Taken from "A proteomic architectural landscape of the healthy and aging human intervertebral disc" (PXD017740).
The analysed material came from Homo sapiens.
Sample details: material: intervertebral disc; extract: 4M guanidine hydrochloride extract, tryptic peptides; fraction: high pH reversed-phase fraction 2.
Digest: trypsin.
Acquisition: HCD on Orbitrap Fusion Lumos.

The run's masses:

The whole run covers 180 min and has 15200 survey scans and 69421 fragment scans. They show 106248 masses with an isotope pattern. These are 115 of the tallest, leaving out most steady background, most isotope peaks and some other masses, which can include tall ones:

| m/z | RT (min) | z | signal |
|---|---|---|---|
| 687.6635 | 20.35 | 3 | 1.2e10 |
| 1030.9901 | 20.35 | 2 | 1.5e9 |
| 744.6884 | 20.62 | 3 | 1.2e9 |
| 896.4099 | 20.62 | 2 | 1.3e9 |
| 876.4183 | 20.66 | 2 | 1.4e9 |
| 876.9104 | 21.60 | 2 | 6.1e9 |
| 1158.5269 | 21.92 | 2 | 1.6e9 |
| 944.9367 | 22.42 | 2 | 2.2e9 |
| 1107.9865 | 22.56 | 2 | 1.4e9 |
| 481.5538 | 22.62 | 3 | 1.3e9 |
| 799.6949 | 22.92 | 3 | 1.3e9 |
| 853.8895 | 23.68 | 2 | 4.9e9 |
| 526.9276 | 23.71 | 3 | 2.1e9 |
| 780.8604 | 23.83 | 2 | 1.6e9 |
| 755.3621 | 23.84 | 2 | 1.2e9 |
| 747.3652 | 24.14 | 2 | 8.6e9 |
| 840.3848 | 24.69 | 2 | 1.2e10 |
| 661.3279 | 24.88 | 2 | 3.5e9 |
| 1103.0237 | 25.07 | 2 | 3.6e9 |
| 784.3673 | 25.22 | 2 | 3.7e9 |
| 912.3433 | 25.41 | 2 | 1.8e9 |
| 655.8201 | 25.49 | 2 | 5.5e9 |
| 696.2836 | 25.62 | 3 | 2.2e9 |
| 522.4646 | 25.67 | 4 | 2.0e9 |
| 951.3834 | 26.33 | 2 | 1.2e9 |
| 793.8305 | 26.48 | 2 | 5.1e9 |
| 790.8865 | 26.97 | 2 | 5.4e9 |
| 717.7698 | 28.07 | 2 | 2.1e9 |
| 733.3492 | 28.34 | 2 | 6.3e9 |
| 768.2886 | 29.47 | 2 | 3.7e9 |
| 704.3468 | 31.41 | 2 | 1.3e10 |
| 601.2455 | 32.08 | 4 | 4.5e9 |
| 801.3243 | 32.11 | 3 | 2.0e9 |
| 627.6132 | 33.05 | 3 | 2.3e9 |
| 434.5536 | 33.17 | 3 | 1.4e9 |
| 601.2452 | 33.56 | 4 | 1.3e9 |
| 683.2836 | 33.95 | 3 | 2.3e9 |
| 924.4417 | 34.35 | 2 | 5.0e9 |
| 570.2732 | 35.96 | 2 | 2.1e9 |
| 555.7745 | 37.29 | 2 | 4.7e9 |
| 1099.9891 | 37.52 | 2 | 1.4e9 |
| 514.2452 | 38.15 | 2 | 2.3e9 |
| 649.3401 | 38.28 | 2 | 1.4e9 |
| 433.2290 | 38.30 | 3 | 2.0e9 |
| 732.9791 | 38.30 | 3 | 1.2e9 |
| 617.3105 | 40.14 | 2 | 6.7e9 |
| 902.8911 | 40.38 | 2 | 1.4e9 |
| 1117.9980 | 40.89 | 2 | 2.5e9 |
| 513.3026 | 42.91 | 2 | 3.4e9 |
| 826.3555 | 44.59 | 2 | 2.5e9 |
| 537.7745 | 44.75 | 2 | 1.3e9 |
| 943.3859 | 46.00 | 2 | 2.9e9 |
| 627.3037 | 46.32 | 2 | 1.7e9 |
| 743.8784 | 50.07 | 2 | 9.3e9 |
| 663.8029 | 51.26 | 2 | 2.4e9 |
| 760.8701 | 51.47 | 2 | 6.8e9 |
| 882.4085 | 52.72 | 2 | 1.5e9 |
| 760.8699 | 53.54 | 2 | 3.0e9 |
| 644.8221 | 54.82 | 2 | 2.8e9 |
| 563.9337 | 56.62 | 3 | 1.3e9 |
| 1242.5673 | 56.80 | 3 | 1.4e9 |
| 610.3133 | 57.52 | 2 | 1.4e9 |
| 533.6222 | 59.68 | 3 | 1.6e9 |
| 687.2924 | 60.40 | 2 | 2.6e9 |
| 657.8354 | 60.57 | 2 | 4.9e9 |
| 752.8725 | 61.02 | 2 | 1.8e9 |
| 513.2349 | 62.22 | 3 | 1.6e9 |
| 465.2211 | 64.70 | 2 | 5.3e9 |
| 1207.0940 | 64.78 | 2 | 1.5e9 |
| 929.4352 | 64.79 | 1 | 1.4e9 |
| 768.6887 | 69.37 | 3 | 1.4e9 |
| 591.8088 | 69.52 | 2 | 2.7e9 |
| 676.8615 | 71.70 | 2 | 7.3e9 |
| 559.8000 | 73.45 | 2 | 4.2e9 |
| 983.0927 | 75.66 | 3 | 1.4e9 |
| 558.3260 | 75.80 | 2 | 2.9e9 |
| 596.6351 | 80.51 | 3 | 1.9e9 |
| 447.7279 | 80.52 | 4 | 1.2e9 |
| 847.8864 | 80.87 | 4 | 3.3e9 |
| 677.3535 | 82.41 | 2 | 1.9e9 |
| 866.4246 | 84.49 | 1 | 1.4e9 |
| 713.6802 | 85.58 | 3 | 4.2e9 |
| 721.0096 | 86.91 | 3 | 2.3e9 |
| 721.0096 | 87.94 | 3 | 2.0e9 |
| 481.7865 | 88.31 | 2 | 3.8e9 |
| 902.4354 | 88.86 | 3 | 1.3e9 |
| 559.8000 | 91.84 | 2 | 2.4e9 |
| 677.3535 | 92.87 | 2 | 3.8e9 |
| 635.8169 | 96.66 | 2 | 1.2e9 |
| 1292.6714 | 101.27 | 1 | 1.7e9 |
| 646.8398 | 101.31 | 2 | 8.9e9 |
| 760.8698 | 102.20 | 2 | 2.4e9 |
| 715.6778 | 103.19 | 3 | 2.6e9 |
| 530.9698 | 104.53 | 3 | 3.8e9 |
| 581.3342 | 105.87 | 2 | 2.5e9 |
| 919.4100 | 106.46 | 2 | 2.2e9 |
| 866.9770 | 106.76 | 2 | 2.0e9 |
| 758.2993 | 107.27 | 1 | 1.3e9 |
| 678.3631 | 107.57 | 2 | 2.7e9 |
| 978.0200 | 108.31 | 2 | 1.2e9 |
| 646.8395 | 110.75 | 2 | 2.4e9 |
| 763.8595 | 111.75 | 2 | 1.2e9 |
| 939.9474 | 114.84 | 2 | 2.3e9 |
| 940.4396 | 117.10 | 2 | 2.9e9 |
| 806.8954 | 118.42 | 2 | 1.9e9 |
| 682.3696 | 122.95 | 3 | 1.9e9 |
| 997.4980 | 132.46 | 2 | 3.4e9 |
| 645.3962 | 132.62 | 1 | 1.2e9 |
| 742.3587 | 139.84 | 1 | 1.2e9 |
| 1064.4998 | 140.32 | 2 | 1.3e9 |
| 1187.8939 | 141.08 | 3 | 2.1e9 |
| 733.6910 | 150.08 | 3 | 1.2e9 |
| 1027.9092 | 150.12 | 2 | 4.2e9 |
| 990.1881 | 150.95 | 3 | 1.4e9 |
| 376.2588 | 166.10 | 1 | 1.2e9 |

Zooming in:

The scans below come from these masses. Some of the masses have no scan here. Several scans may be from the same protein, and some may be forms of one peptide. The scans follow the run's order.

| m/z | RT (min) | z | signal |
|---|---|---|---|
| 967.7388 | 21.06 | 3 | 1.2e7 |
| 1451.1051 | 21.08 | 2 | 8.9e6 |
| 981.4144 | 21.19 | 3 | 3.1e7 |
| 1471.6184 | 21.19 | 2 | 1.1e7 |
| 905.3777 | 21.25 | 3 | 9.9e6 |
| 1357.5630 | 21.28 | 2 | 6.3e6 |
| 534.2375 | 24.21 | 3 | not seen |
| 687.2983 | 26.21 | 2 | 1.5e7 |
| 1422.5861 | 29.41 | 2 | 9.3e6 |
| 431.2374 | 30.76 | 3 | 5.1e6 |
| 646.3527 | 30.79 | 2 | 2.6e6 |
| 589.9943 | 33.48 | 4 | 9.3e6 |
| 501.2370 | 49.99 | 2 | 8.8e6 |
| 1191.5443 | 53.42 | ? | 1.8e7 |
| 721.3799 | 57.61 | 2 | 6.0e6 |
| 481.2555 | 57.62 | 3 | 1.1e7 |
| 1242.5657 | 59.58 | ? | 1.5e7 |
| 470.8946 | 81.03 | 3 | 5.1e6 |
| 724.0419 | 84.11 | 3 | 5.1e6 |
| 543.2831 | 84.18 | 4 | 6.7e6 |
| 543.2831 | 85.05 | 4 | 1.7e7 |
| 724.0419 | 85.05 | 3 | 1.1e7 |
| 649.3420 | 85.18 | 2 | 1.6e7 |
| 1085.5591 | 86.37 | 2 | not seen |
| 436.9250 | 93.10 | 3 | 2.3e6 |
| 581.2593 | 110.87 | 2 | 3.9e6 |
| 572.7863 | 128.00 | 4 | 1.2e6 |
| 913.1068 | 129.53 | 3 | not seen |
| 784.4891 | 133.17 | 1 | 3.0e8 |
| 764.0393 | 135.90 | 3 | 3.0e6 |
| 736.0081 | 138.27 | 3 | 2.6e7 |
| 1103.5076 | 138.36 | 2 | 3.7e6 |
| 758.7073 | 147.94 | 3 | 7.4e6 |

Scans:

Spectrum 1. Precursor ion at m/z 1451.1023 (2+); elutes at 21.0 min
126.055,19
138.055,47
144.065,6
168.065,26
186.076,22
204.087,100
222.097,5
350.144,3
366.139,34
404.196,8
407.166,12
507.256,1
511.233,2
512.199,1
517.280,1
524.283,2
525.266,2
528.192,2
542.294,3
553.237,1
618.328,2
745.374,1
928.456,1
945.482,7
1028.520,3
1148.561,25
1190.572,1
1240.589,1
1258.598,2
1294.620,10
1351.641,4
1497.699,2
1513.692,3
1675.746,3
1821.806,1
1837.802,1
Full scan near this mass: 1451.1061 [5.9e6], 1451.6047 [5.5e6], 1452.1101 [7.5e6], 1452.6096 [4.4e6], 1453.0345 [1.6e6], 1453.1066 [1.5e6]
Peak labels:
- 138.06: oxonium HexNAc fragment
- 144.07: oxonium HexNAc fragment
- 168.07: oxonium HexNAc-2H2O
- 186.08: oxonium HexNAc-H2O
- 204.09: oxonium HexNAc
- 366.14: oxonium HexHexNAc
- 404.20: y3
- 512.20: oxonium HexHexNAcFuc
- 517.28: y4
- 524.28: b6-H2O
- 525.27: b6-NH3
- 528.19: oxonium Hex2HexNAc
- 542.29: b6
- 618.33: y5
- 945.48: Y0
- 1148.56: Y1
- 1294.62: Y1+Fuc
- 1351.64: Y2
- 1497.70: Y2+Fuc
- 1513.69: Y3
- 1675.75: Y4
- 1837.80: Y5
Plausible peptides:
1) GGNVTLPC[Carbamidomethyl]K with an N-glycan of about 1956 Da, composition not settled (90%)

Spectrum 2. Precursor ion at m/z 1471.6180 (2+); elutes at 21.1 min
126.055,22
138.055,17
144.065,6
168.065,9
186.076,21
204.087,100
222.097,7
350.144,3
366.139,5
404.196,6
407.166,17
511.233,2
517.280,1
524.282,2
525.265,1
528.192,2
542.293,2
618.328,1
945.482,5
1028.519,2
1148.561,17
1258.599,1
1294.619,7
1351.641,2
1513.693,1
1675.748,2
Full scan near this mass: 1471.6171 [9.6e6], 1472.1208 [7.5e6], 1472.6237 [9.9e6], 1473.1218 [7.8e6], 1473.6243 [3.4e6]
Peak labels:
- 138.06: oxonium HexNAc fragment
- 144.07: oxonium HexNAc fragment
- 168.07: oxonium HexNAc-2H2O
- 186.08: oxonium HexNAc-H2O
- 204.09: oxonium HexNAc
- 366.14: oxonium HexHexNAc
- 404.20: y3
- 517.28: y4
- 524.28: b6-H2O
- 525.27: b6-NH3
- 528.19: oxonium Hex2HexNAc
- 542.29: b6
- 618.33: y5
- 945.48: Y0
- 1148.56: Y1
- 1294.62: Y1+Fuc
- 1351.64: Y2
- 1513.69: Y3
- 1675.75: Y4
Plausible peptides:
1) GGNVTLPC[Carbamidomethyl]K carrying about 1997 Da of N-glycan of unsettled composition (90%)

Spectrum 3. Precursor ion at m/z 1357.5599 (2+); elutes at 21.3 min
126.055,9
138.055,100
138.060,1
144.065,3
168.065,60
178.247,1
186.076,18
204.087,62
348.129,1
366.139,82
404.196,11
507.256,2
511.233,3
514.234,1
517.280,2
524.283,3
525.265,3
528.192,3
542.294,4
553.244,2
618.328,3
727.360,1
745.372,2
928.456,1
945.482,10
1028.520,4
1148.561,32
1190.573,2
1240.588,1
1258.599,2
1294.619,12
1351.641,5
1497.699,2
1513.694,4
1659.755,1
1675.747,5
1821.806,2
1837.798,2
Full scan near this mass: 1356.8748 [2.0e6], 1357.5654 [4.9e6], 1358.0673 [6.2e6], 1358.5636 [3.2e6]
Peak labels:
- 138.06: oxonium HexNAc fragment
- 144.07: oxonium HexNAc fragment
- 168.07: oxonium HexNAc-2H2O
- 186.08: oxonium HexNAc-H2O
- 204.09: oxonium HexNAc
- 366.14: oxonium HexHexNAc
- 404.20: y3
- 517.28: y4
- 524.28: b6-H2O
- 525.27: b6-NH3
- 528.19: oxonium Hex2HexNAc
- 542.29: b6
- 618.33: y5
- 945.48: Y0
- 1148.56: Y1
- 1294.62: Y1+Fuc
- 1351.64: Y2
- 1497.70: Y2+Fuc
- 1513.69: Y3
- 1675.75: Y4
- 1837.80: Y5
Plausible peptides:
1) GGN[Glycan:HexNAc4Hex5Fuc1]VTLPC[Carbamidomethyl]K (90%)

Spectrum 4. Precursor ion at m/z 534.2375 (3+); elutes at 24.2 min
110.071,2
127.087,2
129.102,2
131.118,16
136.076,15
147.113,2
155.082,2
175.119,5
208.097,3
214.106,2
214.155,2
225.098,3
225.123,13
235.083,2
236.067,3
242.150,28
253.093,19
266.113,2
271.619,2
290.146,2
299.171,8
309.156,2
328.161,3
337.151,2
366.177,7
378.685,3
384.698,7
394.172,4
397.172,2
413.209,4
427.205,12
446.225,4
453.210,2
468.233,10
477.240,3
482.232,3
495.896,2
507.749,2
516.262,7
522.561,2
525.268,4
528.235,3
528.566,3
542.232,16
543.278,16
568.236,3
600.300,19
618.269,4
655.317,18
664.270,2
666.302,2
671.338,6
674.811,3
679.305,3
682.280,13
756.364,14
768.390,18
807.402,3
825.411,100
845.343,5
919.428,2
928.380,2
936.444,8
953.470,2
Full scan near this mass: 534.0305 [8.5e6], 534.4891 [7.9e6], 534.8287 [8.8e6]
Peak labels:
- 110.07: imm. H
- 136.08: imm. Y
- 175.12: y1
- 214.11: y3 2+
- 225.10: a2
- 235.08: b2-H2O
- 253.09: b2
- 271.62: y4 2+
- 290.15: y2
- 328.16: y5 2+
- 366.18: b3
- 378.69: y6 2+
- 427.21: y3
- 453.21: b4
- 495.90: y12 3+
- 528.24: parent-H2O 3+
- 528.57: parent-NH3 3+
- 542.23: y4
- 568.24: b5
- 618.27: y10 2+
- 655.32: y5
- 664.27: b6-H2O
- 666.30: y11-NH3 2+
- 674.81: y11 2+
- 682.28: b6
- 756.36: y6
- 845.34: b7
- 919.43: y7
- 928.38: b8-H2O
Plausible peptides:
1) DHLSDNYTLDHDR (99%)

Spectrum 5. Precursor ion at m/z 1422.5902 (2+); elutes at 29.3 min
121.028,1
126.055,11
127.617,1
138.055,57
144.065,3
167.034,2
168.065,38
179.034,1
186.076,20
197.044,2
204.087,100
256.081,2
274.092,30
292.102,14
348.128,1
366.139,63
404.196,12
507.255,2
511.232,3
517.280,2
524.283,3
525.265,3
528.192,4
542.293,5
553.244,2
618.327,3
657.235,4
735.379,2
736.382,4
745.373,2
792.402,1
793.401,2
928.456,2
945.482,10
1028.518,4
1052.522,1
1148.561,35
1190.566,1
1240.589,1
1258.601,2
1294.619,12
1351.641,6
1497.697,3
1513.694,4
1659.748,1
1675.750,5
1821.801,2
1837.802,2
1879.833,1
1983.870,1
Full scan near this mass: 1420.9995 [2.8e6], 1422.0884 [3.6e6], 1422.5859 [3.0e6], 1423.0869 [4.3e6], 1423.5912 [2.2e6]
Peak labels:
- 138.06: oxonium HexNAc fragment
- 144.07: oxonium HexNAc fragment
- 168.07: oxonium HexNAc-2H2O
- 186.08: oxonium HexNAc-H2O
- 204.09: oxonium HexNAc
- 274.09: oxonium NeuAc-H2O
- 292.10: oxonium NeuAc
- 366.14: oxonium HexHexNAc
- 404.20: y3
- 517.28: y4
- 524.28: b6-H2O
- 525.27: b6-NH3
- 528.19: oxonium Hex2HexNAc
- 542.29: b6
- 618.33: y5
- 657.24: oxonium HexHexNAcNeuAc
- 945.48: Y0
- 1148.56: Y1
- 1294.62: Y1+Fuc
- 1351.64: Y2
- 1497.70: Y2+Fuc
- 1513.69: Y3
- 1675.75: Y4
- 1837.80: Y5
Plausible peptides:
1) GGN[Glycan:HexNAc4Hex4Fuc1NeuAc1]VTLPC[Carbamidomethyl]K as its M+1 isotope (90%)

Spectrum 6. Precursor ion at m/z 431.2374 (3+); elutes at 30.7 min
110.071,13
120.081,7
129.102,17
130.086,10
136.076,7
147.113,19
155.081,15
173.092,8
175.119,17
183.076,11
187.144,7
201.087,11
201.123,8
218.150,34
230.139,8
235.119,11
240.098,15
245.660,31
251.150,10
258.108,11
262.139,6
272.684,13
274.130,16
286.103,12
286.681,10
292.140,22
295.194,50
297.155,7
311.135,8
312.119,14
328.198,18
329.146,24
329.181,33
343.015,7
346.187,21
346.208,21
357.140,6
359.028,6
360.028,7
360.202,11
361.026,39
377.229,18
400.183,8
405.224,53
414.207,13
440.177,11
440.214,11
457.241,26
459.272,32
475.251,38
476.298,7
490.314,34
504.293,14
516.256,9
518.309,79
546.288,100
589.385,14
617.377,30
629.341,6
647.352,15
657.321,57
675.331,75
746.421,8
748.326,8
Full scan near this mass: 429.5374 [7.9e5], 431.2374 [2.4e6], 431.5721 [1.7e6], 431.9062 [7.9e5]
Peak labels:
- 110.07: imm. H
- 129.10: y1-H2O
- 130.09: y1-NH3
- 147.11: y1
- 155.08: b2
- 173.09: internal-EA-CO
- 183.08: internal-EA-H2O
- 201.09: internal-EA
- 201.12: y2-NH3
- 218.15: y2
- 235.12: internal-PH
- 240.10: internal-EQ-H2O
- 251.15: internal-HL
- 258.11: internal-EQ
- 274.13: b3-H2O
- 292.14: b3
- 311.14: internal-AEQ-H2O
- 328.20: y3-H2O
- 329.15: internal-AEQ
- 329.18: y3-NH3
- 346.21: y3
- 377.23: a4
- 400.18: internal-AEQA
- 405.22: b4
- 457.24: y4-H2O
- 475.25: y4
- 490.31: a5
- 518.31: b5
- 546.29: y5
- 589.39: a6
- 617.38: b6
- 657.32: y6-H2O
- 675.33: y6
- 746.42: b7
Plausible peptides:
1) GPHLLVEAEQAK (99%)

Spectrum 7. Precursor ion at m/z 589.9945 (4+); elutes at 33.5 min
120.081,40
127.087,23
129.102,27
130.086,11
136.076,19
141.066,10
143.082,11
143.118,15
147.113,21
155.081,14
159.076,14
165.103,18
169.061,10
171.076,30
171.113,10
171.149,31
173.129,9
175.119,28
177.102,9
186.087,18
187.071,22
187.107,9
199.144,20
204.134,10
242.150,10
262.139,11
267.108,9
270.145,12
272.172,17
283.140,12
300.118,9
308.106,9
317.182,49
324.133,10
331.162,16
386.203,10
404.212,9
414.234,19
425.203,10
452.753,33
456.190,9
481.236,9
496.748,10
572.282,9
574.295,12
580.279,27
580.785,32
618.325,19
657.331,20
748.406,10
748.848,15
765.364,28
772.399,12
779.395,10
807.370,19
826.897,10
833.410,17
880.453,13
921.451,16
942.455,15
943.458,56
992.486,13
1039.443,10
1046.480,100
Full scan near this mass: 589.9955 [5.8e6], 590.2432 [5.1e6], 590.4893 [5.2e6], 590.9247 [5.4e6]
Peak labels: no ion series assigned
Plausible peptides: no peptide assigned

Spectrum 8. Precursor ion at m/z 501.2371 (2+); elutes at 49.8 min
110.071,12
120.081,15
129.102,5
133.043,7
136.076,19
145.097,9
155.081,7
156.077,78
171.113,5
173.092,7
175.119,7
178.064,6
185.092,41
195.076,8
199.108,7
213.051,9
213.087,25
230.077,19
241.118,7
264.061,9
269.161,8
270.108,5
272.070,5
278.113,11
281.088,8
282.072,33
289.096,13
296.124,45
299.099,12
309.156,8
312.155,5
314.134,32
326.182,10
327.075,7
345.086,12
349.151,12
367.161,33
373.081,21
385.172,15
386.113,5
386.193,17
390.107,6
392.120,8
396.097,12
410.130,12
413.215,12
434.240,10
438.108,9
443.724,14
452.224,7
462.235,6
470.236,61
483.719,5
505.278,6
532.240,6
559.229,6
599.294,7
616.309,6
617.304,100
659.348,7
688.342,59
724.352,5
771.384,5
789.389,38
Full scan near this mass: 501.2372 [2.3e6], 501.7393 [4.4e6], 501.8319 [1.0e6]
Peak labels:
- 110.07: imm. H
- 120.08: imm. F
- 145.10: internal-TA-CO
- 155.08: internal-TA-H2O
- 156.08: y1
- 171.11: internal-GI
- 173.09: internal-TA
- 185.09: a2
- 195.08: b2-H2O
- 199.11: internal-PT
- 213.09: b2
- 269.16: y2
- 296.12: b3-H2O
- 309.16: y6 2+
- 314.13: b3
- 326.18: y3
- 349.15: internal-FGSG
- 367.16: b4-H2O
- 385.17: b4
- 386.19: y8-H2O 2+
- 413.22: y4
- 443.72: y9 2+
- 452.22: y5-H2O
- 470.24: y5
- 532.24: b5
- 599.29: y6-H2O
- 617.30: y6
- 688.34: y7
- 771.38: y8-H2O
- 789.39: y8
Plausible peptides:
1) DPTAFGSGIH (99%)

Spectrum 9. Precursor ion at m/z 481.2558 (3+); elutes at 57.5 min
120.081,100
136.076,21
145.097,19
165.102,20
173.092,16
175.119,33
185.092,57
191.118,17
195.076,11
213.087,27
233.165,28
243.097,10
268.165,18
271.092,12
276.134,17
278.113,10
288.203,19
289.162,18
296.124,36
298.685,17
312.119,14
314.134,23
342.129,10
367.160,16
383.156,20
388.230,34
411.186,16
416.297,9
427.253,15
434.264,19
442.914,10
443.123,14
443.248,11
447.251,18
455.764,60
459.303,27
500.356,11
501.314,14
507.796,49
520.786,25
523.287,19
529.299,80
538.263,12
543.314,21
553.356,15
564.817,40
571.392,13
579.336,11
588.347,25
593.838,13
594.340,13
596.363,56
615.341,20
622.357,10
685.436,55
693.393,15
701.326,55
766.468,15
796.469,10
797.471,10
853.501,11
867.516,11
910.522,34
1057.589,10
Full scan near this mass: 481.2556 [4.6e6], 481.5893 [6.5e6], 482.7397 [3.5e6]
Compared with scan 8, the neutral mass is about 440.29 Da heavier. Recurring here: that scan's b2 and b3. Moved by the same mass: that scan's y1 to 596.36 (y4 here), y3 to 766.47 (y6 here), y4 to 853.50 (y7 here), y5 to 910.52 (y8 here), y6 to 1057.59 (y9 here).
Peak labels:
- 120.08: imm. F
- 145.10: internal-TA-CO
- 173.09: internal-TA
- 175.12: y1
- 185.09: a2
- 195.08: b2-H2O
- 213.09: b2
- 276.13: internal-AFG
- 288.20: y2
- 296.12: b3-H2O
- 298.69: y4 2+
- 314.13: b3
- 367.16: b4-H2O
- 427.25: y7 2+
- 442.91: y12 3+
- 443.25: y12 3+ M+1
- 447.25: y8-NH3 2+
- 455.76: y8 2+
- 459.30: y3
- 520.79: y9-NH3 2+
- 529.30: y9 2+
- 564.82: y10 2+
- 579.34: y4-NH3
- 596.36: y4
- 615.34: y11 2+
- 766.47: y6
- 853.50: y7
- 910.52: y8
- 1057.59: y9
Plausible peptides:
1) DPTAFGSGIHK[Carbamyl]IR (90%)

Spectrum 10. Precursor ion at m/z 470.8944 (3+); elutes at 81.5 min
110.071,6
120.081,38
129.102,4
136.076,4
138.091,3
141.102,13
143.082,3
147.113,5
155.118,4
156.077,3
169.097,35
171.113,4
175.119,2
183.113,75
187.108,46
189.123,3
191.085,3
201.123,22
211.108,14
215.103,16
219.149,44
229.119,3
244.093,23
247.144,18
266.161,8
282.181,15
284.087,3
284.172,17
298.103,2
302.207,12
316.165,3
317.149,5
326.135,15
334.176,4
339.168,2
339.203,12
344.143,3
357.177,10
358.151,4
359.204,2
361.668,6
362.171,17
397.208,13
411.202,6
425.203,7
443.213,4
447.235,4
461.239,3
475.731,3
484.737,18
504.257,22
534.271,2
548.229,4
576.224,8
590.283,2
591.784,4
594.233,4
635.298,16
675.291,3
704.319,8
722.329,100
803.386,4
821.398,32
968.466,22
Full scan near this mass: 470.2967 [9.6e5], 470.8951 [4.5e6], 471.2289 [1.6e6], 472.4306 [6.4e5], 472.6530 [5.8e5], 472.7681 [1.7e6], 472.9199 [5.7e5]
Peak labels:
- 110.07: imm. H
- 120.08: imm. F
- 129.10: y1-H2O
- 136.08: imm. Y
- 147.11: y1
- 169.10: internal-VS-H2O
- 187.11: internal-VS
- 201.12: a2
- 211.11: b2-H2O
- 215.10: internal-VD
- 219.15: internal-VF-CO
- 229.12: b2
- 247.14: internal-VF
- 266.16: y2-H2O
- 284.17: y2
- 316.17: internal-FVS-H2O
- 326.14: b3-H2O
- 334.18: internal-FVS
- 344.14: b3
- 358.15: internal-GYH
- 361.67: y6 2+
- 362.17: internal-DVF
- 411.20: y7 2+
- 425.20: b4-H2O
- 443.21: b4
- 447.24: y3
- 461.24: internal-VDVF
- 475.73: y8-H2O 2+
- 484.74: y8 2+
- 504.26: y4
- 534.27: y9 2+
- 590.28: b5
- 591.78: y10 2+
- 635.30: y5
- 704.32: y6-H2O
- 722.33: y6
- 803.39: y7-H2O
- 821.40: y7
- 968.47: y8
Plausible peptides:
1) EVDVFVSMGYHK (99%)

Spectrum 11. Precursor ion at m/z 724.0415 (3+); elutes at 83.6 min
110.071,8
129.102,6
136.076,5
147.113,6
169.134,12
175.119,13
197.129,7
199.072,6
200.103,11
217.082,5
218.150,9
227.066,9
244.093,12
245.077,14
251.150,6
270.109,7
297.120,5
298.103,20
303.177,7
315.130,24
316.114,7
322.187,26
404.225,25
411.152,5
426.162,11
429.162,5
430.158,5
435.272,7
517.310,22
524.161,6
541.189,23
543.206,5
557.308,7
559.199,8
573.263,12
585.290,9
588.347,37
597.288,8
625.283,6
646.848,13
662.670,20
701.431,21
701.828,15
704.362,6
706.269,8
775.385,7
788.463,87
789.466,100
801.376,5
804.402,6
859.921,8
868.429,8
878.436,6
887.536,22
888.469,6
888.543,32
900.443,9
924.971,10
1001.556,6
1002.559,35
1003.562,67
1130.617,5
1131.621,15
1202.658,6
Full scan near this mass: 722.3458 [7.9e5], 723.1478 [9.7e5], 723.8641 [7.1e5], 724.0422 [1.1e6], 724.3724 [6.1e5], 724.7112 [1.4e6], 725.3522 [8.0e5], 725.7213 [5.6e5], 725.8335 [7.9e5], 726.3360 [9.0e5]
Peak labels:
- 110.07: imm. H
- 129.10: y1-H2O
- 147.11: y1
- 218.15: y2
- 322.19: b3
- 435.27: b4
- 585.29: b11 2+
- 646.85: y12 2+
- 662.67: y18 3+
- 704.36: y13 2+
- 775.39: y7
- 804.40: y15 2+
- 859.92: y16-NH3 2+
- 868.43: y16 2+
- 878.44: b8
- 888.47: y8
- 924.97: y17 2+
- 1001.56: y9
Plausible peptides:
1) AIHIQAEN[Deamidated]GPHLLVEAEQ[Deamidated]AK (90%)

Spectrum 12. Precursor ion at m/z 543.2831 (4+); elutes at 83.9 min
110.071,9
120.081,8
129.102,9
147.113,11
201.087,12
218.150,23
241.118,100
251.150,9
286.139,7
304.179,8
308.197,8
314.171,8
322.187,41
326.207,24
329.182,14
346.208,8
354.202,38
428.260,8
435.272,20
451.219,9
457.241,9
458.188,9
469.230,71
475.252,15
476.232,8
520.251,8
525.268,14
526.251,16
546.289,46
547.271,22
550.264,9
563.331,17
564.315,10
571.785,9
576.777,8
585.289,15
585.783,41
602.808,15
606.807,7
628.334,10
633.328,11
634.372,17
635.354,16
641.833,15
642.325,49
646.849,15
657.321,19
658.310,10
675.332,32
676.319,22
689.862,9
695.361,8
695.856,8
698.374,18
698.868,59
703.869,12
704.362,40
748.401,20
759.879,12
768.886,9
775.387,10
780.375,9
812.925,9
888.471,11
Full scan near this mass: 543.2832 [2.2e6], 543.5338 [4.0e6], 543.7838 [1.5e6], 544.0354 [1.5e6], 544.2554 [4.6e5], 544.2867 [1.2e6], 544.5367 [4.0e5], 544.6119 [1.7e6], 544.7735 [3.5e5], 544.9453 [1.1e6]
Same neutral mass as scan 11, in a different charge state and at about the same time. A modification may sit on another residue here, which would move the fragments between the two sites. The peaks in common include scan 11's b3, b4, y1 and y2.
Peak labels:
- 110.07: imm. H
- 129.10: y1-H2O
- 147.11: y1
- 201.09: internal-Q[Deamidated]A
- 218.15: y2
- 251.15: internal-IH
- 304.18: b3-H2O
- 314.17: internal-IQ[Deamidated]A
- 322.19: b3
- 329.18: y3-NH3
- 346.21: y3
- 435.27: b4
- 457.24: y4-H2O
- 458.19: internal-EAEQ
- 475.25: y4
- 546.29: y5
- 564.32: b5
- 576.78: b11-H2O 2+
- 585.78: b11 2+
- 635.35: b6
- 642.33: b12 2+
- 657.32: y6-H2O
- 658.31: y6-NH3
- 675.33: y6
- 689.86: b13-H2O 2+
- 695.36: y13-NH3 2+
- 698.87: b13 2+
- 703.87: y13 2+
- 748.40: b14 2+
- 759.88: y14-NH3 2+
- 812.93: b15 2+
Plausible peptides:
1) AIHIQ[Deamidated]AEN[Deamidated]GPHLLVEAEQAK (80%)
2) AIHIQAEN[Deamidated]GPHLLVEAEQ[Deamidated]AK (15%)
These differ only in where the modification sits.

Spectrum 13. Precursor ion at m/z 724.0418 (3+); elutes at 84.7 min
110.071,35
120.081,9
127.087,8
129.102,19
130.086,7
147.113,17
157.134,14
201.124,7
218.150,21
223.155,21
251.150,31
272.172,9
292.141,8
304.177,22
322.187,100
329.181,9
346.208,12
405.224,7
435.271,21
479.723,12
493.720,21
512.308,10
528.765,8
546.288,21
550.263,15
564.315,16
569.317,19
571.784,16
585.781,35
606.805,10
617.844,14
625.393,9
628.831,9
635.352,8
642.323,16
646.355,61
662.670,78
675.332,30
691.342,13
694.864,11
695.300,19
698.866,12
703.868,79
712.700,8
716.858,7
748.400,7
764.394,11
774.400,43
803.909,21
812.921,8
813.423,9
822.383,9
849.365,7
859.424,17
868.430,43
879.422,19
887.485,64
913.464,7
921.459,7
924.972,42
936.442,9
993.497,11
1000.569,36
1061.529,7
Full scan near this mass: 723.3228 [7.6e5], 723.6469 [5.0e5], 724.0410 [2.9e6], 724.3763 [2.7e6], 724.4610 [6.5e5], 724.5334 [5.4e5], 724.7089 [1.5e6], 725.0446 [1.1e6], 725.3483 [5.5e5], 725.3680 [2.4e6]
The same precursor as scan 11. A modification may sit on another residue here, which would move the fragments between the two sites. Shared peaks include scan 11's b3, b4, y1, y2, y16 2+, y17 2+ and y18 3+.
Peak labels:
- 110.07: imm. H
- 129.10: y1-H2O
- 130.09: y1-NH3
- 147.11: y1
- 157.13: a2
- 201.12: y2-NH3
- 218.15: y2
- 223.16: internal-IH-CO
- 251.15: internal-IH
- 292.14: internal-GPH
- 304.18: b3-H2O
- 322.19: b3
- 329.18: y3-NH3
- 346.21: y3
- 405.22: internal-GPHL
- 435.27: b4
- 546.29: y5
- 564.32: b5
- 569.32: y10 2+
- 585.78: b11 2+
- 617.84: y11 2+
- 635.35: b6
- 642.32: b12 2+
- 646.36: y12 2+
- 662.67: y18 3+
- 675.33: y6
- 694.86: y13-H2O 2+
- 698.87: b13 2+
- 703.87: y13 2+
- 748.40: b14 2+
- 764.39: b7
- 774.40: y7
- 803.91: y15 2+
- 812.92: b15 2+
- 813.42: b15 2+ M+1
- 859.42: y16-H2O 2+
- 868.43: y16 2+
- 879.42: b8
- 887.49: y8
- 924.97: y17 2+
- 936.44: b9
- 993.50: y18 2+
- 1000.57: y9
Plausible peptides:
1) AIHIQ[Deamidated]AEN[Deamidated]GPHLLVEAEQAK (99%)

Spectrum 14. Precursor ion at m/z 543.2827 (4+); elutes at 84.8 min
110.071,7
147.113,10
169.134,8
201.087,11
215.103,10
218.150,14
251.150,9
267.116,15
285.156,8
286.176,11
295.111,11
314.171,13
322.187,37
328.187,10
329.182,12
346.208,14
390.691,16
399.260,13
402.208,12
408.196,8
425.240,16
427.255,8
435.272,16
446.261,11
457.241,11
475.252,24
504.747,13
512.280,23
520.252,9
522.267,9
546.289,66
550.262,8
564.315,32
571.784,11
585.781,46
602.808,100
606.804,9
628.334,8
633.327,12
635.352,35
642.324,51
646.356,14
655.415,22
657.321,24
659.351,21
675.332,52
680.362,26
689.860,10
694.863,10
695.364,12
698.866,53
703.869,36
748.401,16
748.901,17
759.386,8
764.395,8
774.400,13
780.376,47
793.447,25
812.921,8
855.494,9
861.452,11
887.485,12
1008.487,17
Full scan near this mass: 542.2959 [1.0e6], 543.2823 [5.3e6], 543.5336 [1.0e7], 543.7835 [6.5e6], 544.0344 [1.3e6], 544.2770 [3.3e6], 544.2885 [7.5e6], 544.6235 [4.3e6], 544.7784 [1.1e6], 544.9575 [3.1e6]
The same neutral mass as scan 11, at another charge. A modification may sit on another residue here, which would move the fragments between the two sites. Shared peaks include that scan's b3, b4, y1 and y2.
Peak labels:
- 110.07: imm. H
- 147.11: y1
- 201.09: internal-Q[Deamidated]A
- 218.15: y2
- 251.15: internal-IH
- 314.17: internal-IQ[Deamidated]A
- 322.19: b3
- 329.18: y3-NH3
- 346.21: y3
- 435.27: b4
- 457.24: y4-H2O
- 475.25: y4
- 546.29: y5
- 564.32: b5
- 585.78: b11 2+
- 635.35: b6
- 642.32: b12 2+
- 646.36: y12 2+
- 657.32: y6-H2O
- 675.33: y6
- 689.86: b13-H2O 2+
- 694.86: y13-H2O 2+
- 695.36: y13-H2O 2+ M+1
- 698.87: b13 2+
- 703.87: y13 2+
- 748.40: b14 2+
- 748.90: b14 2+ M+1
- 759.39: y14-H2O 2+
- 764.40: b7
- 774.40: y7
- 812.92: b15 2+
- 887.49: y8
Plausible peptides:
1) AIHIQ[Deamidated]AEN[Deamidated]GPHLLVEAEQAK (99%)

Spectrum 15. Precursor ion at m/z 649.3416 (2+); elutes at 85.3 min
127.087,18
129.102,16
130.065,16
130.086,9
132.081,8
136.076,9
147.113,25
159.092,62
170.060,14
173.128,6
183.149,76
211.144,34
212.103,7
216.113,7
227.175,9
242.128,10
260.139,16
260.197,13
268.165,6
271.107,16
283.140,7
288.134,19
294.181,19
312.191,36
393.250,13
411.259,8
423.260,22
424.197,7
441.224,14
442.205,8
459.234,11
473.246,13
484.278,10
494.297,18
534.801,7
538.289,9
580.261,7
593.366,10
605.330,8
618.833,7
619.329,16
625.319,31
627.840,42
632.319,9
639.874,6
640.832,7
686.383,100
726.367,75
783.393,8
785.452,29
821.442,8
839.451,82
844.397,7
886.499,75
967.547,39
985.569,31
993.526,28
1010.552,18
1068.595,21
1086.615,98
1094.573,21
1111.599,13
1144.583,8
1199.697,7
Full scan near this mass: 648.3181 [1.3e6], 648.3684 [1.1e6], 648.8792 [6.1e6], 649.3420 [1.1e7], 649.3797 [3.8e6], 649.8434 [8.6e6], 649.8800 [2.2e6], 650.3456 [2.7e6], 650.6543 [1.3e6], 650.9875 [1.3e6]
Peak labels:
- 129.10: y1-H2O
- 130.09: y1-NH3
- 136.08: imm. Y
- 147.11: y1
- 159.09: imm. W
- 260.14: a2
- 260.20: y2
- 288.13: b2
- 423.26: y3
- 441.22: b3-H2O
- 442.21: b3-NH3
- 459.23: b3
- 538.29: y4
- 625.32: y5
- 640.83: parent-NH3 2+
- 726.37: y6
- 821.44: y7-H2O
- 839.45: y7
- 993.53: y8-NH3
- 1010.55: y8
- 1094.57: y9-NH3
- 1111.60: y9
Plausible peptides:
1) WTK[Carbamyl]LTSDYLK (90%)

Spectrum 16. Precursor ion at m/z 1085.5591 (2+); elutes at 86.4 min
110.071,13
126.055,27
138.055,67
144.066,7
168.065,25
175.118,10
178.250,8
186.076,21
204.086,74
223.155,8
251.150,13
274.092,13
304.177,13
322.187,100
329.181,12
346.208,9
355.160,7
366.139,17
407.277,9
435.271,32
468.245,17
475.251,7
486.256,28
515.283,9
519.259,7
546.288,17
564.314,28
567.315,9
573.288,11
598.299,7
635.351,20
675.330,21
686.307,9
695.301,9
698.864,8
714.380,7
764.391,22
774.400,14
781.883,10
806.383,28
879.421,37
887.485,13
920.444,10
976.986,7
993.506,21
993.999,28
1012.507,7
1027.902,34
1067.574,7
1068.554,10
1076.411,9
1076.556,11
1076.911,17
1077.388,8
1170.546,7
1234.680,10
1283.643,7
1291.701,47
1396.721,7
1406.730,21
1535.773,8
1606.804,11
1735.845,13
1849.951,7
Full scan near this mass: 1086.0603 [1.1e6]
Same neutral mass as scan 13, at another charge, but 2 min later. Recurring here: scan 13's b8, b13 2+, y3, y5, y6, y7, y8 and y18 2+.
Peak labels:
- 110.07: imm. H
- 223.16: internal-IH-CO
- 251.15: internal-IH
- 304.18: b3-H2O
- 322.19: b3
- 329.18: y3-NH3
- 346.21: y3
- 407.28: a4
- 435.27: b4
- 475.25: y4
- 546.29: y5
- 564.31: b5
- 635.35: b6
- 675.33: y6
- 698.86: b13 2+
- 764.39: b7
- 774.40: y7
- 879.42: b8
- 887.49: y8
- 976.99: b18 2+
- 993.51: y18 2+
- 1012.51: b19 2+
- 1076.56: parent-H2O 2+
- 1170.55: b11
- 1234.68: y11
- 1283.64: b12
- 1291.70: y12
- 1396.72: b13
- 1406.73: y13
- 1535.77: y14
- 1606.80: y15
- 1735.85: y16
Plausible peptides:
1) AIHIQ[Deamidated]AEN[Deamidated]GPHLLVEAEQAK (99%)

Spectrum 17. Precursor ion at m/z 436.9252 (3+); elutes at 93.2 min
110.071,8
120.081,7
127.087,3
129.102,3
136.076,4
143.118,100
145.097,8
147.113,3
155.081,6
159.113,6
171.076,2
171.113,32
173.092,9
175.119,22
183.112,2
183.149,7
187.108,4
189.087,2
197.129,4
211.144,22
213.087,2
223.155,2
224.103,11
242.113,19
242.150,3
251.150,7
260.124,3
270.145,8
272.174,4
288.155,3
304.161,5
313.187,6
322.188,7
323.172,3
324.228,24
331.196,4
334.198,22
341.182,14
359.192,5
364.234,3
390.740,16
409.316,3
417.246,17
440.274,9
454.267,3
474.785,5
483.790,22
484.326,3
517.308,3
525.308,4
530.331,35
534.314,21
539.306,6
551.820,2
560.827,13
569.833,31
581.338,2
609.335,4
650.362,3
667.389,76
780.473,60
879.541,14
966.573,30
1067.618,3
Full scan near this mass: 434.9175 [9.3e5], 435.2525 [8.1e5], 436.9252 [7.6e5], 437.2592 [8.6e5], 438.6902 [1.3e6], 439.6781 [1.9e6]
Peak labels:
- 110.07: imm. H
- 143.12: a2
- 145.10: internal-AT-CO
- 155.08: internal-AT-H2O
- 159.11: internal-SV-CO
- 171.08: internal-TS-H2O
- 171.11: b2
- 173.09: internal-AT
- 175.12: y1
- 187.11: internal-SV
- 189.09: internal-TS
- 223.16: internal-LH-CO
- 242.11: internal-ATS-H2O
- 242.15: b3
- 251.15: internal-LH
- 260.12: internal-ATS
- 270.15: internal-TSV-H2O
- 288.16: internal-TSV
- 304.16: y2
- 334.20: y5 2+
- 359.19: internal-VATS
- 364.23: internal-LHL
- 390.74: y6 2+
- 417.25: y3
- 440.27: y7 2+
- 474.79: y8-H2O 2+
- 483.79: y8 2+
- 525.31: y9-H2O 2+
- 530.33: y4
- 534.31: y9 2+
- 560.83: y10-H2O 2+
- 569.83: y10 2+
- 650.36: y5-NH3
- 667.39: y5
- 780.47: y6
- 879.54: y7
- 966.57: y8
- 1067.62: y9
Plausible peptides:
1) AVATSVLHLLER (99%)

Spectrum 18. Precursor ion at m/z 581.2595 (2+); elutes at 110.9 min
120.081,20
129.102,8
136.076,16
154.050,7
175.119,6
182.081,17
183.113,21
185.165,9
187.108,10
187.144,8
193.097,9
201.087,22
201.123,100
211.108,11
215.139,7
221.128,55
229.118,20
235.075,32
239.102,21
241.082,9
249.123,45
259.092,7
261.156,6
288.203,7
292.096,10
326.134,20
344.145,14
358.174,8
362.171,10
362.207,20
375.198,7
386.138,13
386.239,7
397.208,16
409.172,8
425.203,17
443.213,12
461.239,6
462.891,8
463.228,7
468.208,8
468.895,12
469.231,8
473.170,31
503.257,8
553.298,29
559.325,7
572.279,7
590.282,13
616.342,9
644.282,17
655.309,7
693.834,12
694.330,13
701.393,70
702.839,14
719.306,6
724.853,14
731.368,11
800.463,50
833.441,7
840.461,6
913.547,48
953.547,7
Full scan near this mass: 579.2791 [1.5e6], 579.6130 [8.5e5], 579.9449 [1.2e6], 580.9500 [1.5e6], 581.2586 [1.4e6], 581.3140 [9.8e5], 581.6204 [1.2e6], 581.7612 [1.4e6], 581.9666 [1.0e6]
Relative to scan 10, this peptide measures about 249.16 Da lighter. Recurring here: that scan's b2, b3, b4 and b5. Shifted by that mass: that scan's y5 to 386.14 (y3 here), y6 to 473.17 (y4 here), y8 to 719.31 (y6 here).
Peak labels:
- 120.08: imm. F
- 136.08: imm. Y
- 182.08: y1
- 201.12: a2
- 211.11: b2-H2O
- 229.12: b2
- 239.10: y2
- 292.10: internal-SM[Oxidation]G
- 326.13: b3-H2O
- 344.15: b3
- 362.17: internal-DVF
- 386.14: y3
- 409.17: y4-CH4SO
- 425.20: b4-H2O
- 443.21: b4
- 461.24: internal-VDVF
- 473.17: y4
- 590.28: b5
- 655.31: y6-CH4SO
- 719.31: y6
Plausible peptides:
1) EVDVFVSM[Oxidation]GY (99%)

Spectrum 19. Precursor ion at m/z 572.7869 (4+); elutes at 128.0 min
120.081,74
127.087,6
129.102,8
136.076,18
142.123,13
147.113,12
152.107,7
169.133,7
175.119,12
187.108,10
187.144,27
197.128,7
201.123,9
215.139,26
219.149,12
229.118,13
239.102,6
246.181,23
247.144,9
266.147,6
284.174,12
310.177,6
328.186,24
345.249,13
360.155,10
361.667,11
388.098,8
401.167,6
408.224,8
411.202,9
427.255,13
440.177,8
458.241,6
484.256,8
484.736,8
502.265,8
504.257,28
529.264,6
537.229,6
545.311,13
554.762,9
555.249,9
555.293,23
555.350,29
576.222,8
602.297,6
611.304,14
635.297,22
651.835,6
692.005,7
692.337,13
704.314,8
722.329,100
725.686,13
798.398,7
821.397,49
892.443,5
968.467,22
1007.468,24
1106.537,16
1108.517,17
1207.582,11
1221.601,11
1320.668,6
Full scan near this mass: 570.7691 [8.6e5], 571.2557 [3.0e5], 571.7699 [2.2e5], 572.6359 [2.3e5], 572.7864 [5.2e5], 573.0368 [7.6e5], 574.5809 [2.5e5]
Peak labels:
- 120.08: imm. F
- 129.10: y1-H2O
- 136.08: imm. Y
- 147.11: y1
- 187.11: internal-VS
- 187.14: a2
- 197.13: b2-H2O
- 201.12: internal-EV-CO
- 215.14: b2
- 219.15: internal-VF-CO
- 229.12: internal-EV
- 247.14: internal-VF
- 284.17: y2
- 361.67: y6 2+
- 411.20: y7 2+
- 484.74: y8 2+
- 504.26: y4
- 529.26: internal-K[Carbamidomethyl]EVD
- 602.30: b10-H2O 2+
- 611.30: b10 2+
- 635.30: y5
- 651.84: b11-H2O 2+
- 692.01: y17 3+
- 692.34: y17 3+ M+1
- 704.31: y6-H2O
- 722.33: y6
- 725.69: y18 3+
- 798.40: y13 2+
- 821.40: y7
- 968.47: y8
- 1221.60: b10
- 1320.67: b11
Plausible peptides:
1) LTSDYLK[Carbamidomethyl]EVDVFVSMGYHK (40%)
2) LTSDYLKE[Carbamidomethyl]VDVFVSMGYHK (20%)
3) LTSDYLKEVD[Carbamidomethyl]VFVSMGYHK (15%)
4) something else (25%)
These differ only in where the modification sits.

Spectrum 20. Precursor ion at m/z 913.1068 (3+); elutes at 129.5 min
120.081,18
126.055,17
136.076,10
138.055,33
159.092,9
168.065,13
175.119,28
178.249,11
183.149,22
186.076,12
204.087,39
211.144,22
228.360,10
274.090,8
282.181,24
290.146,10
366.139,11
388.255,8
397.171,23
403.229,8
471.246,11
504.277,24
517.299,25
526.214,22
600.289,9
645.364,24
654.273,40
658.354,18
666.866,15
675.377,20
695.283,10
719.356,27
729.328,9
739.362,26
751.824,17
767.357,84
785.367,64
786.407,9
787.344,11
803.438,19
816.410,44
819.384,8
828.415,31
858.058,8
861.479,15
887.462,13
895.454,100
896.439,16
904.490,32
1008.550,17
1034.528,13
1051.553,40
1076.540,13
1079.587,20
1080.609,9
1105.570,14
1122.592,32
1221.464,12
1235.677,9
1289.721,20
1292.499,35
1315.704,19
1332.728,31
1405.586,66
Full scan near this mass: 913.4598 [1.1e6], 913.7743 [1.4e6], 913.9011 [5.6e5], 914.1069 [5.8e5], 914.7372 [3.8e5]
Peak labels:
- 120.08: imm. F
- 175.12: y1
- 282.18: internal-ALP
- 290.15: y2
- 403.23: y3
- 504.28: y4
- 658.35: y5-NH3
- 666.87: y11 2+
- 675.38: y5
- 751.82: b14 2+
- 786.41: y6-NH3
- 803.44: y6
- 887.46: y7-NH3
- 904.49: y7
- 1034.53: y8-NH3
- 1051.55: y8
- 1105.57: y9-NH3
- 1122.59: y9
- 1221.46: b11
- 1235.68: y10
- 1292.50: b12
- 1315.70: y11-NH3
- 1332.73: y11
- 1405.59: b13
Plausible peptides:
1) GDTFSC[Carbamidomethyl]MVGHEALPLAFTQK[Carbamyl]TIDR (90%)

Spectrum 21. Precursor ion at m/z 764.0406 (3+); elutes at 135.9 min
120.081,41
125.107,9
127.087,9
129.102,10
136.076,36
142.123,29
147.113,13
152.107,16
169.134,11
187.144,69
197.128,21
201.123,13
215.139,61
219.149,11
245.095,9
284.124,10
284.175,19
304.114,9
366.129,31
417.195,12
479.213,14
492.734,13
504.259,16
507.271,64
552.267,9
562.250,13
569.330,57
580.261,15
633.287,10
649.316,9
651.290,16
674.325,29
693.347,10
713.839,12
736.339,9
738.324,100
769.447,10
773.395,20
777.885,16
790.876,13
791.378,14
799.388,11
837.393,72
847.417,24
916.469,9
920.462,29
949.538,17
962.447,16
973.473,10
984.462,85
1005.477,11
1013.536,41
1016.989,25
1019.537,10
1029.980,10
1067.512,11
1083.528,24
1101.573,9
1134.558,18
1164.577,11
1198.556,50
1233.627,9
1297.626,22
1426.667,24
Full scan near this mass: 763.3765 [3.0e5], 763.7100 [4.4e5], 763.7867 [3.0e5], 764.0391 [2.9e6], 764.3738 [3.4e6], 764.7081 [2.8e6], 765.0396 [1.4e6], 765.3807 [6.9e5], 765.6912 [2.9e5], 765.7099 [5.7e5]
Relative to scan 10, this peptide measures about 879.44 Da heavier. Shared peaks include that scan's y1, y2 and y4.
Peak labels:
- 120.08: imm. F
- 129.10: y1-H2O
- 136.08: imm. Y
- 147.11: y1
- 187.14: a2
- 197.13: b2-H2O
- 215.14: b2
- 284.18: y2
- 304.11: internal-TSD
- 366.13: internal-SDY
- 417.20: b4
- 479.21: internal-SDYL
- 492.73: y8 2+
- 504.26: y4
- 552.27: a5
- 562.25: b5-H2O
- 580.26: b5
- 649.32: y11 2+
- 651.29: y5
- 674.33: y6-CH4SO
- 693.35: b6
- 713.84: y12 2+
- 738.32: y6
- 773.40: y7-CH4SO
- 790.88: y13-NH3 2+
- 791.38: y13-NH3 2+ M+1
- 799.39: y13 2+
- 837.39: y7
- 847.42: b7-NH3
- 920.46: y8-CH4SO
- 984.46: y8
- 1019.54: y9-CH4SO
- 1029.98: y17-NH3 2+
- 1083.53: y9
- 1134.56: y10-CH4SO
- 1198.56: y10
- 1233.63: y11-CH4SO
- 1297.63: y11
- 1426.67: y12
Plausible peptides:
1) LTSDYLK[Carbamyl]EVDVFVSM[Oxidation]GYHK (90%)

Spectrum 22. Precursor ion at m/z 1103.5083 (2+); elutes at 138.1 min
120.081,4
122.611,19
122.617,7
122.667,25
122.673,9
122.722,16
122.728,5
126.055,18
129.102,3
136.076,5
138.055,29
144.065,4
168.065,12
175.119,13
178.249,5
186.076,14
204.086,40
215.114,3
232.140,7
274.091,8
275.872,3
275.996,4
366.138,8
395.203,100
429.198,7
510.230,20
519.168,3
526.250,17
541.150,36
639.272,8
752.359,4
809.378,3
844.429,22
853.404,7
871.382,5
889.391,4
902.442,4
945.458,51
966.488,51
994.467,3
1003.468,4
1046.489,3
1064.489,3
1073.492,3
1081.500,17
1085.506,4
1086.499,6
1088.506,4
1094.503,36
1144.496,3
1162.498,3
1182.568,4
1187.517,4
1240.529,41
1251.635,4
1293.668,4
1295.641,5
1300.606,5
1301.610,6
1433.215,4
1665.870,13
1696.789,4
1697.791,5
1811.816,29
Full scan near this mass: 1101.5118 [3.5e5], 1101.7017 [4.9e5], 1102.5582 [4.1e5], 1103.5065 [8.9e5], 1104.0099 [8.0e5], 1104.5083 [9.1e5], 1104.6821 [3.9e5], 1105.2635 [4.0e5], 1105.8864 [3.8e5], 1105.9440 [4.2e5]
Peak labels:
- 136.08: imm. Y
- 175.12: y1
- 215.11: y2-NH3
- 232.14: y2
- 395.20: y3
- 510.23: y4
- 541.15: b6
- 639.27: y5
- 752.36: y6
- 853.40: y7
- 966.49: y8
- 994.47: y18-NH3 2+
- 1046.49: y19 2+
- 1064.49: y9-NH3
- 1094.50: parent-H2O 2+
- 1182.57: y10
- 1240.53: b13
- 1295.64: y11
- 1665.87: y15
- 1696.79: b17
- 1697.79: b17 M+1
- 1811.82: b18
Plausible peptides:
1) GGSDSDASLVITDLTLEDYGR plus a sodium ion in place of a proton (+21.982 Da), site not determined (90%)

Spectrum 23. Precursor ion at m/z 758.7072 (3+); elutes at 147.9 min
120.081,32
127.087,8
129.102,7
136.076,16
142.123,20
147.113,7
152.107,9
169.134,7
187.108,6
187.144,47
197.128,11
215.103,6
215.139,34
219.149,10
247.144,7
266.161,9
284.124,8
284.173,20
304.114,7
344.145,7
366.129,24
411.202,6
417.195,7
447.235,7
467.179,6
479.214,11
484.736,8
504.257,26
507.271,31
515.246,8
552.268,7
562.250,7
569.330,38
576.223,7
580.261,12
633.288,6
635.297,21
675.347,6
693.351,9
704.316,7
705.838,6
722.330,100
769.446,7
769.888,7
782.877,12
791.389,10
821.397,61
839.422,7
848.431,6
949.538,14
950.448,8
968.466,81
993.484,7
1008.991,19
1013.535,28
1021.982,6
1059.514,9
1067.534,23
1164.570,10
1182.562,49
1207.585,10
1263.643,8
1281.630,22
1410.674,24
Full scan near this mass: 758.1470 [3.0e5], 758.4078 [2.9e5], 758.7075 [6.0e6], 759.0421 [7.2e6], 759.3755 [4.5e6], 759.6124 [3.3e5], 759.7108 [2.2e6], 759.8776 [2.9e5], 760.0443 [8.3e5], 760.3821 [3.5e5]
Peak labels: no ion series assigned
Plausible peptides: none found

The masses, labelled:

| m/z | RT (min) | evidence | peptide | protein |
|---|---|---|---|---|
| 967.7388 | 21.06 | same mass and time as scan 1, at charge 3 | GGNVTLPC[Carbamidomethyl]K, glycosylated (about 1956 Da of glycan, composition uncertain) | HAPLN1 |
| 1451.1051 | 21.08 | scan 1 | GGNVTLPC[Carbamidomethyl]K plus an N-glycan near 1956 Da; its composition is open | HAPLN1 |
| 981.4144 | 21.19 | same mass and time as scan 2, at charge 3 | GGNVTLPC[Carbamidomethyl]K plus an N-glycan near 1997 Da; its composition is open | HAPLN1 |
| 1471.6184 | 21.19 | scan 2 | GGNVTLPC[Carbamidomethyl]K plus an N-glycan near 1997 Da; its composition is open | HAPLN1 |
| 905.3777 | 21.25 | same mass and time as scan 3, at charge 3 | GGN[Glycan:HexNAc4Hex5Fuc1]VTLPC[Carbamidomethyl]K | HAPLN1 |
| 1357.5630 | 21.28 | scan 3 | GGN[Glycan:HexNAc4Hex5Fuc1]VTLPC[Carbamidomethyl]K | HAPLN1 |
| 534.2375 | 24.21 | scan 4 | DHLSDNYTLDHDR | HAPLN1 |
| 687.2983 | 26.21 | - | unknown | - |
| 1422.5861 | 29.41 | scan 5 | GGN[Glycan:HexNAc4Hex4Fuc1NeuAc1]VTLPC[Carbamidomethyl]K as its M+1 isotope | HAPLN1 |
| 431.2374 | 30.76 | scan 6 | GPHLLVEAEQAK | HAPLN1 |
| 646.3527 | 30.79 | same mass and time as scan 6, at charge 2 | GPHLLVEAEQAK | HAPLN1 |
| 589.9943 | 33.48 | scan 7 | unknown | - |
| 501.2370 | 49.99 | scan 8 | DPTAFGSGIH | HAPLN1 |
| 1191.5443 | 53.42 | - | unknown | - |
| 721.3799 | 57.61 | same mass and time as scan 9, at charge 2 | DPTAFGSGIHK[Carbamyl]IR | HAPLN1 |
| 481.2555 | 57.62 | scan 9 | DPTAFGSGIHK[Carbamyl]IR | HAPLN1 |
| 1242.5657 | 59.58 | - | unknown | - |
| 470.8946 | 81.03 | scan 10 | EVDVFVSMGYHK | HAPLN1 |
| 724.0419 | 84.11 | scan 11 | AIHIQAEN[Deamidated]GPHLLVEAEQ[Deamidated]AK | HAPLN1 |
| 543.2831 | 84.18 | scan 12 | AIHIQ[Deamidated]AEN[Deamidated]GPHLLVEAEQAK (site uncertain) | HAPLN1 |
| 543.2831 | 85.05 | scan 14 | AIHIQ[Deamidated]AEN[Deamidated]GPHLLVEAEQAK | HAPLN1 |
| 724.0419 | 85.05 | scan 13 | AIHIQ[Deamidated]AEN[Deamidated]GPHLLVEAEQAK | HAPLN1 |
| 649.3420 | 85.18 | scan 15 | WTK[Carbamyl]LTSDYLK | HAPLN1 |
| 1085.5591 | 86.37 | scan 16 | AIHIQ[Deamidated]AEN[Deamidated]GPHLLVEAEQAK | HAPLN1 |
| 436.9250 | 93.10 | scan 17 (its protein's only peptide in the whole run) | AVATSVLHLLER | ADAMTSL3 (rests on one peptide) |
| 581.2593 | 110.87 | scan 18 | EVDVFVSM[Oxidation]GY | HAPLN1 |
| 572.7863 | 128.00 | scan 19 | LTSDYLK[Carbamidomethyl]EVDVFVSMGYHK (only a guess) | HAPLN1, if the peptide is right |
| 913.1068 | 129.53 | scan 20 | GDTFSC[Carbamidomethyl]MVGHEALPLAFTQK[Carbamyl]TIDR | IGHA1 |
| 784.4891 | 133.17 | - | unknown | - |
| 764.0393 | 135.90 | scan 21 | LTSDYLK[Carbamyl]EVDVFVSM[Oxidation]GYHK | HAPLN1 |
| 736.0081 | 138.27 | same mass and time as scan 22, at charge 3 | GGSDSDASLVITDLTLEDYGR + a sodium ion in place of a proton (+21.982 Da) (site open) | HAPLN1 |
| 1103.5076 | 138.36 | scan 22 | GGSDSDASLVITDLTLEDYGR with a sodium ion in place of a proton (+21.982 Da) (unlocalised) | HAPLN1 |
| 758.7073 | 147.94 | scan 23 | unknown | - |

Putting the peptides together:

- Scans 1, 2, 3, 4, 5, 6, 8, 9, 10, 11, 12, 13, 14, 15, 16, 18, 21 and 22: 11 peptides of Hyaluronan and proteoglycan link protein 1 (HAPLN1, P10915). These scans cover residues 16-48, 54-62, 66-78, 81-102 and 116-136 of its 354 residues. Scan 19 may belong here too.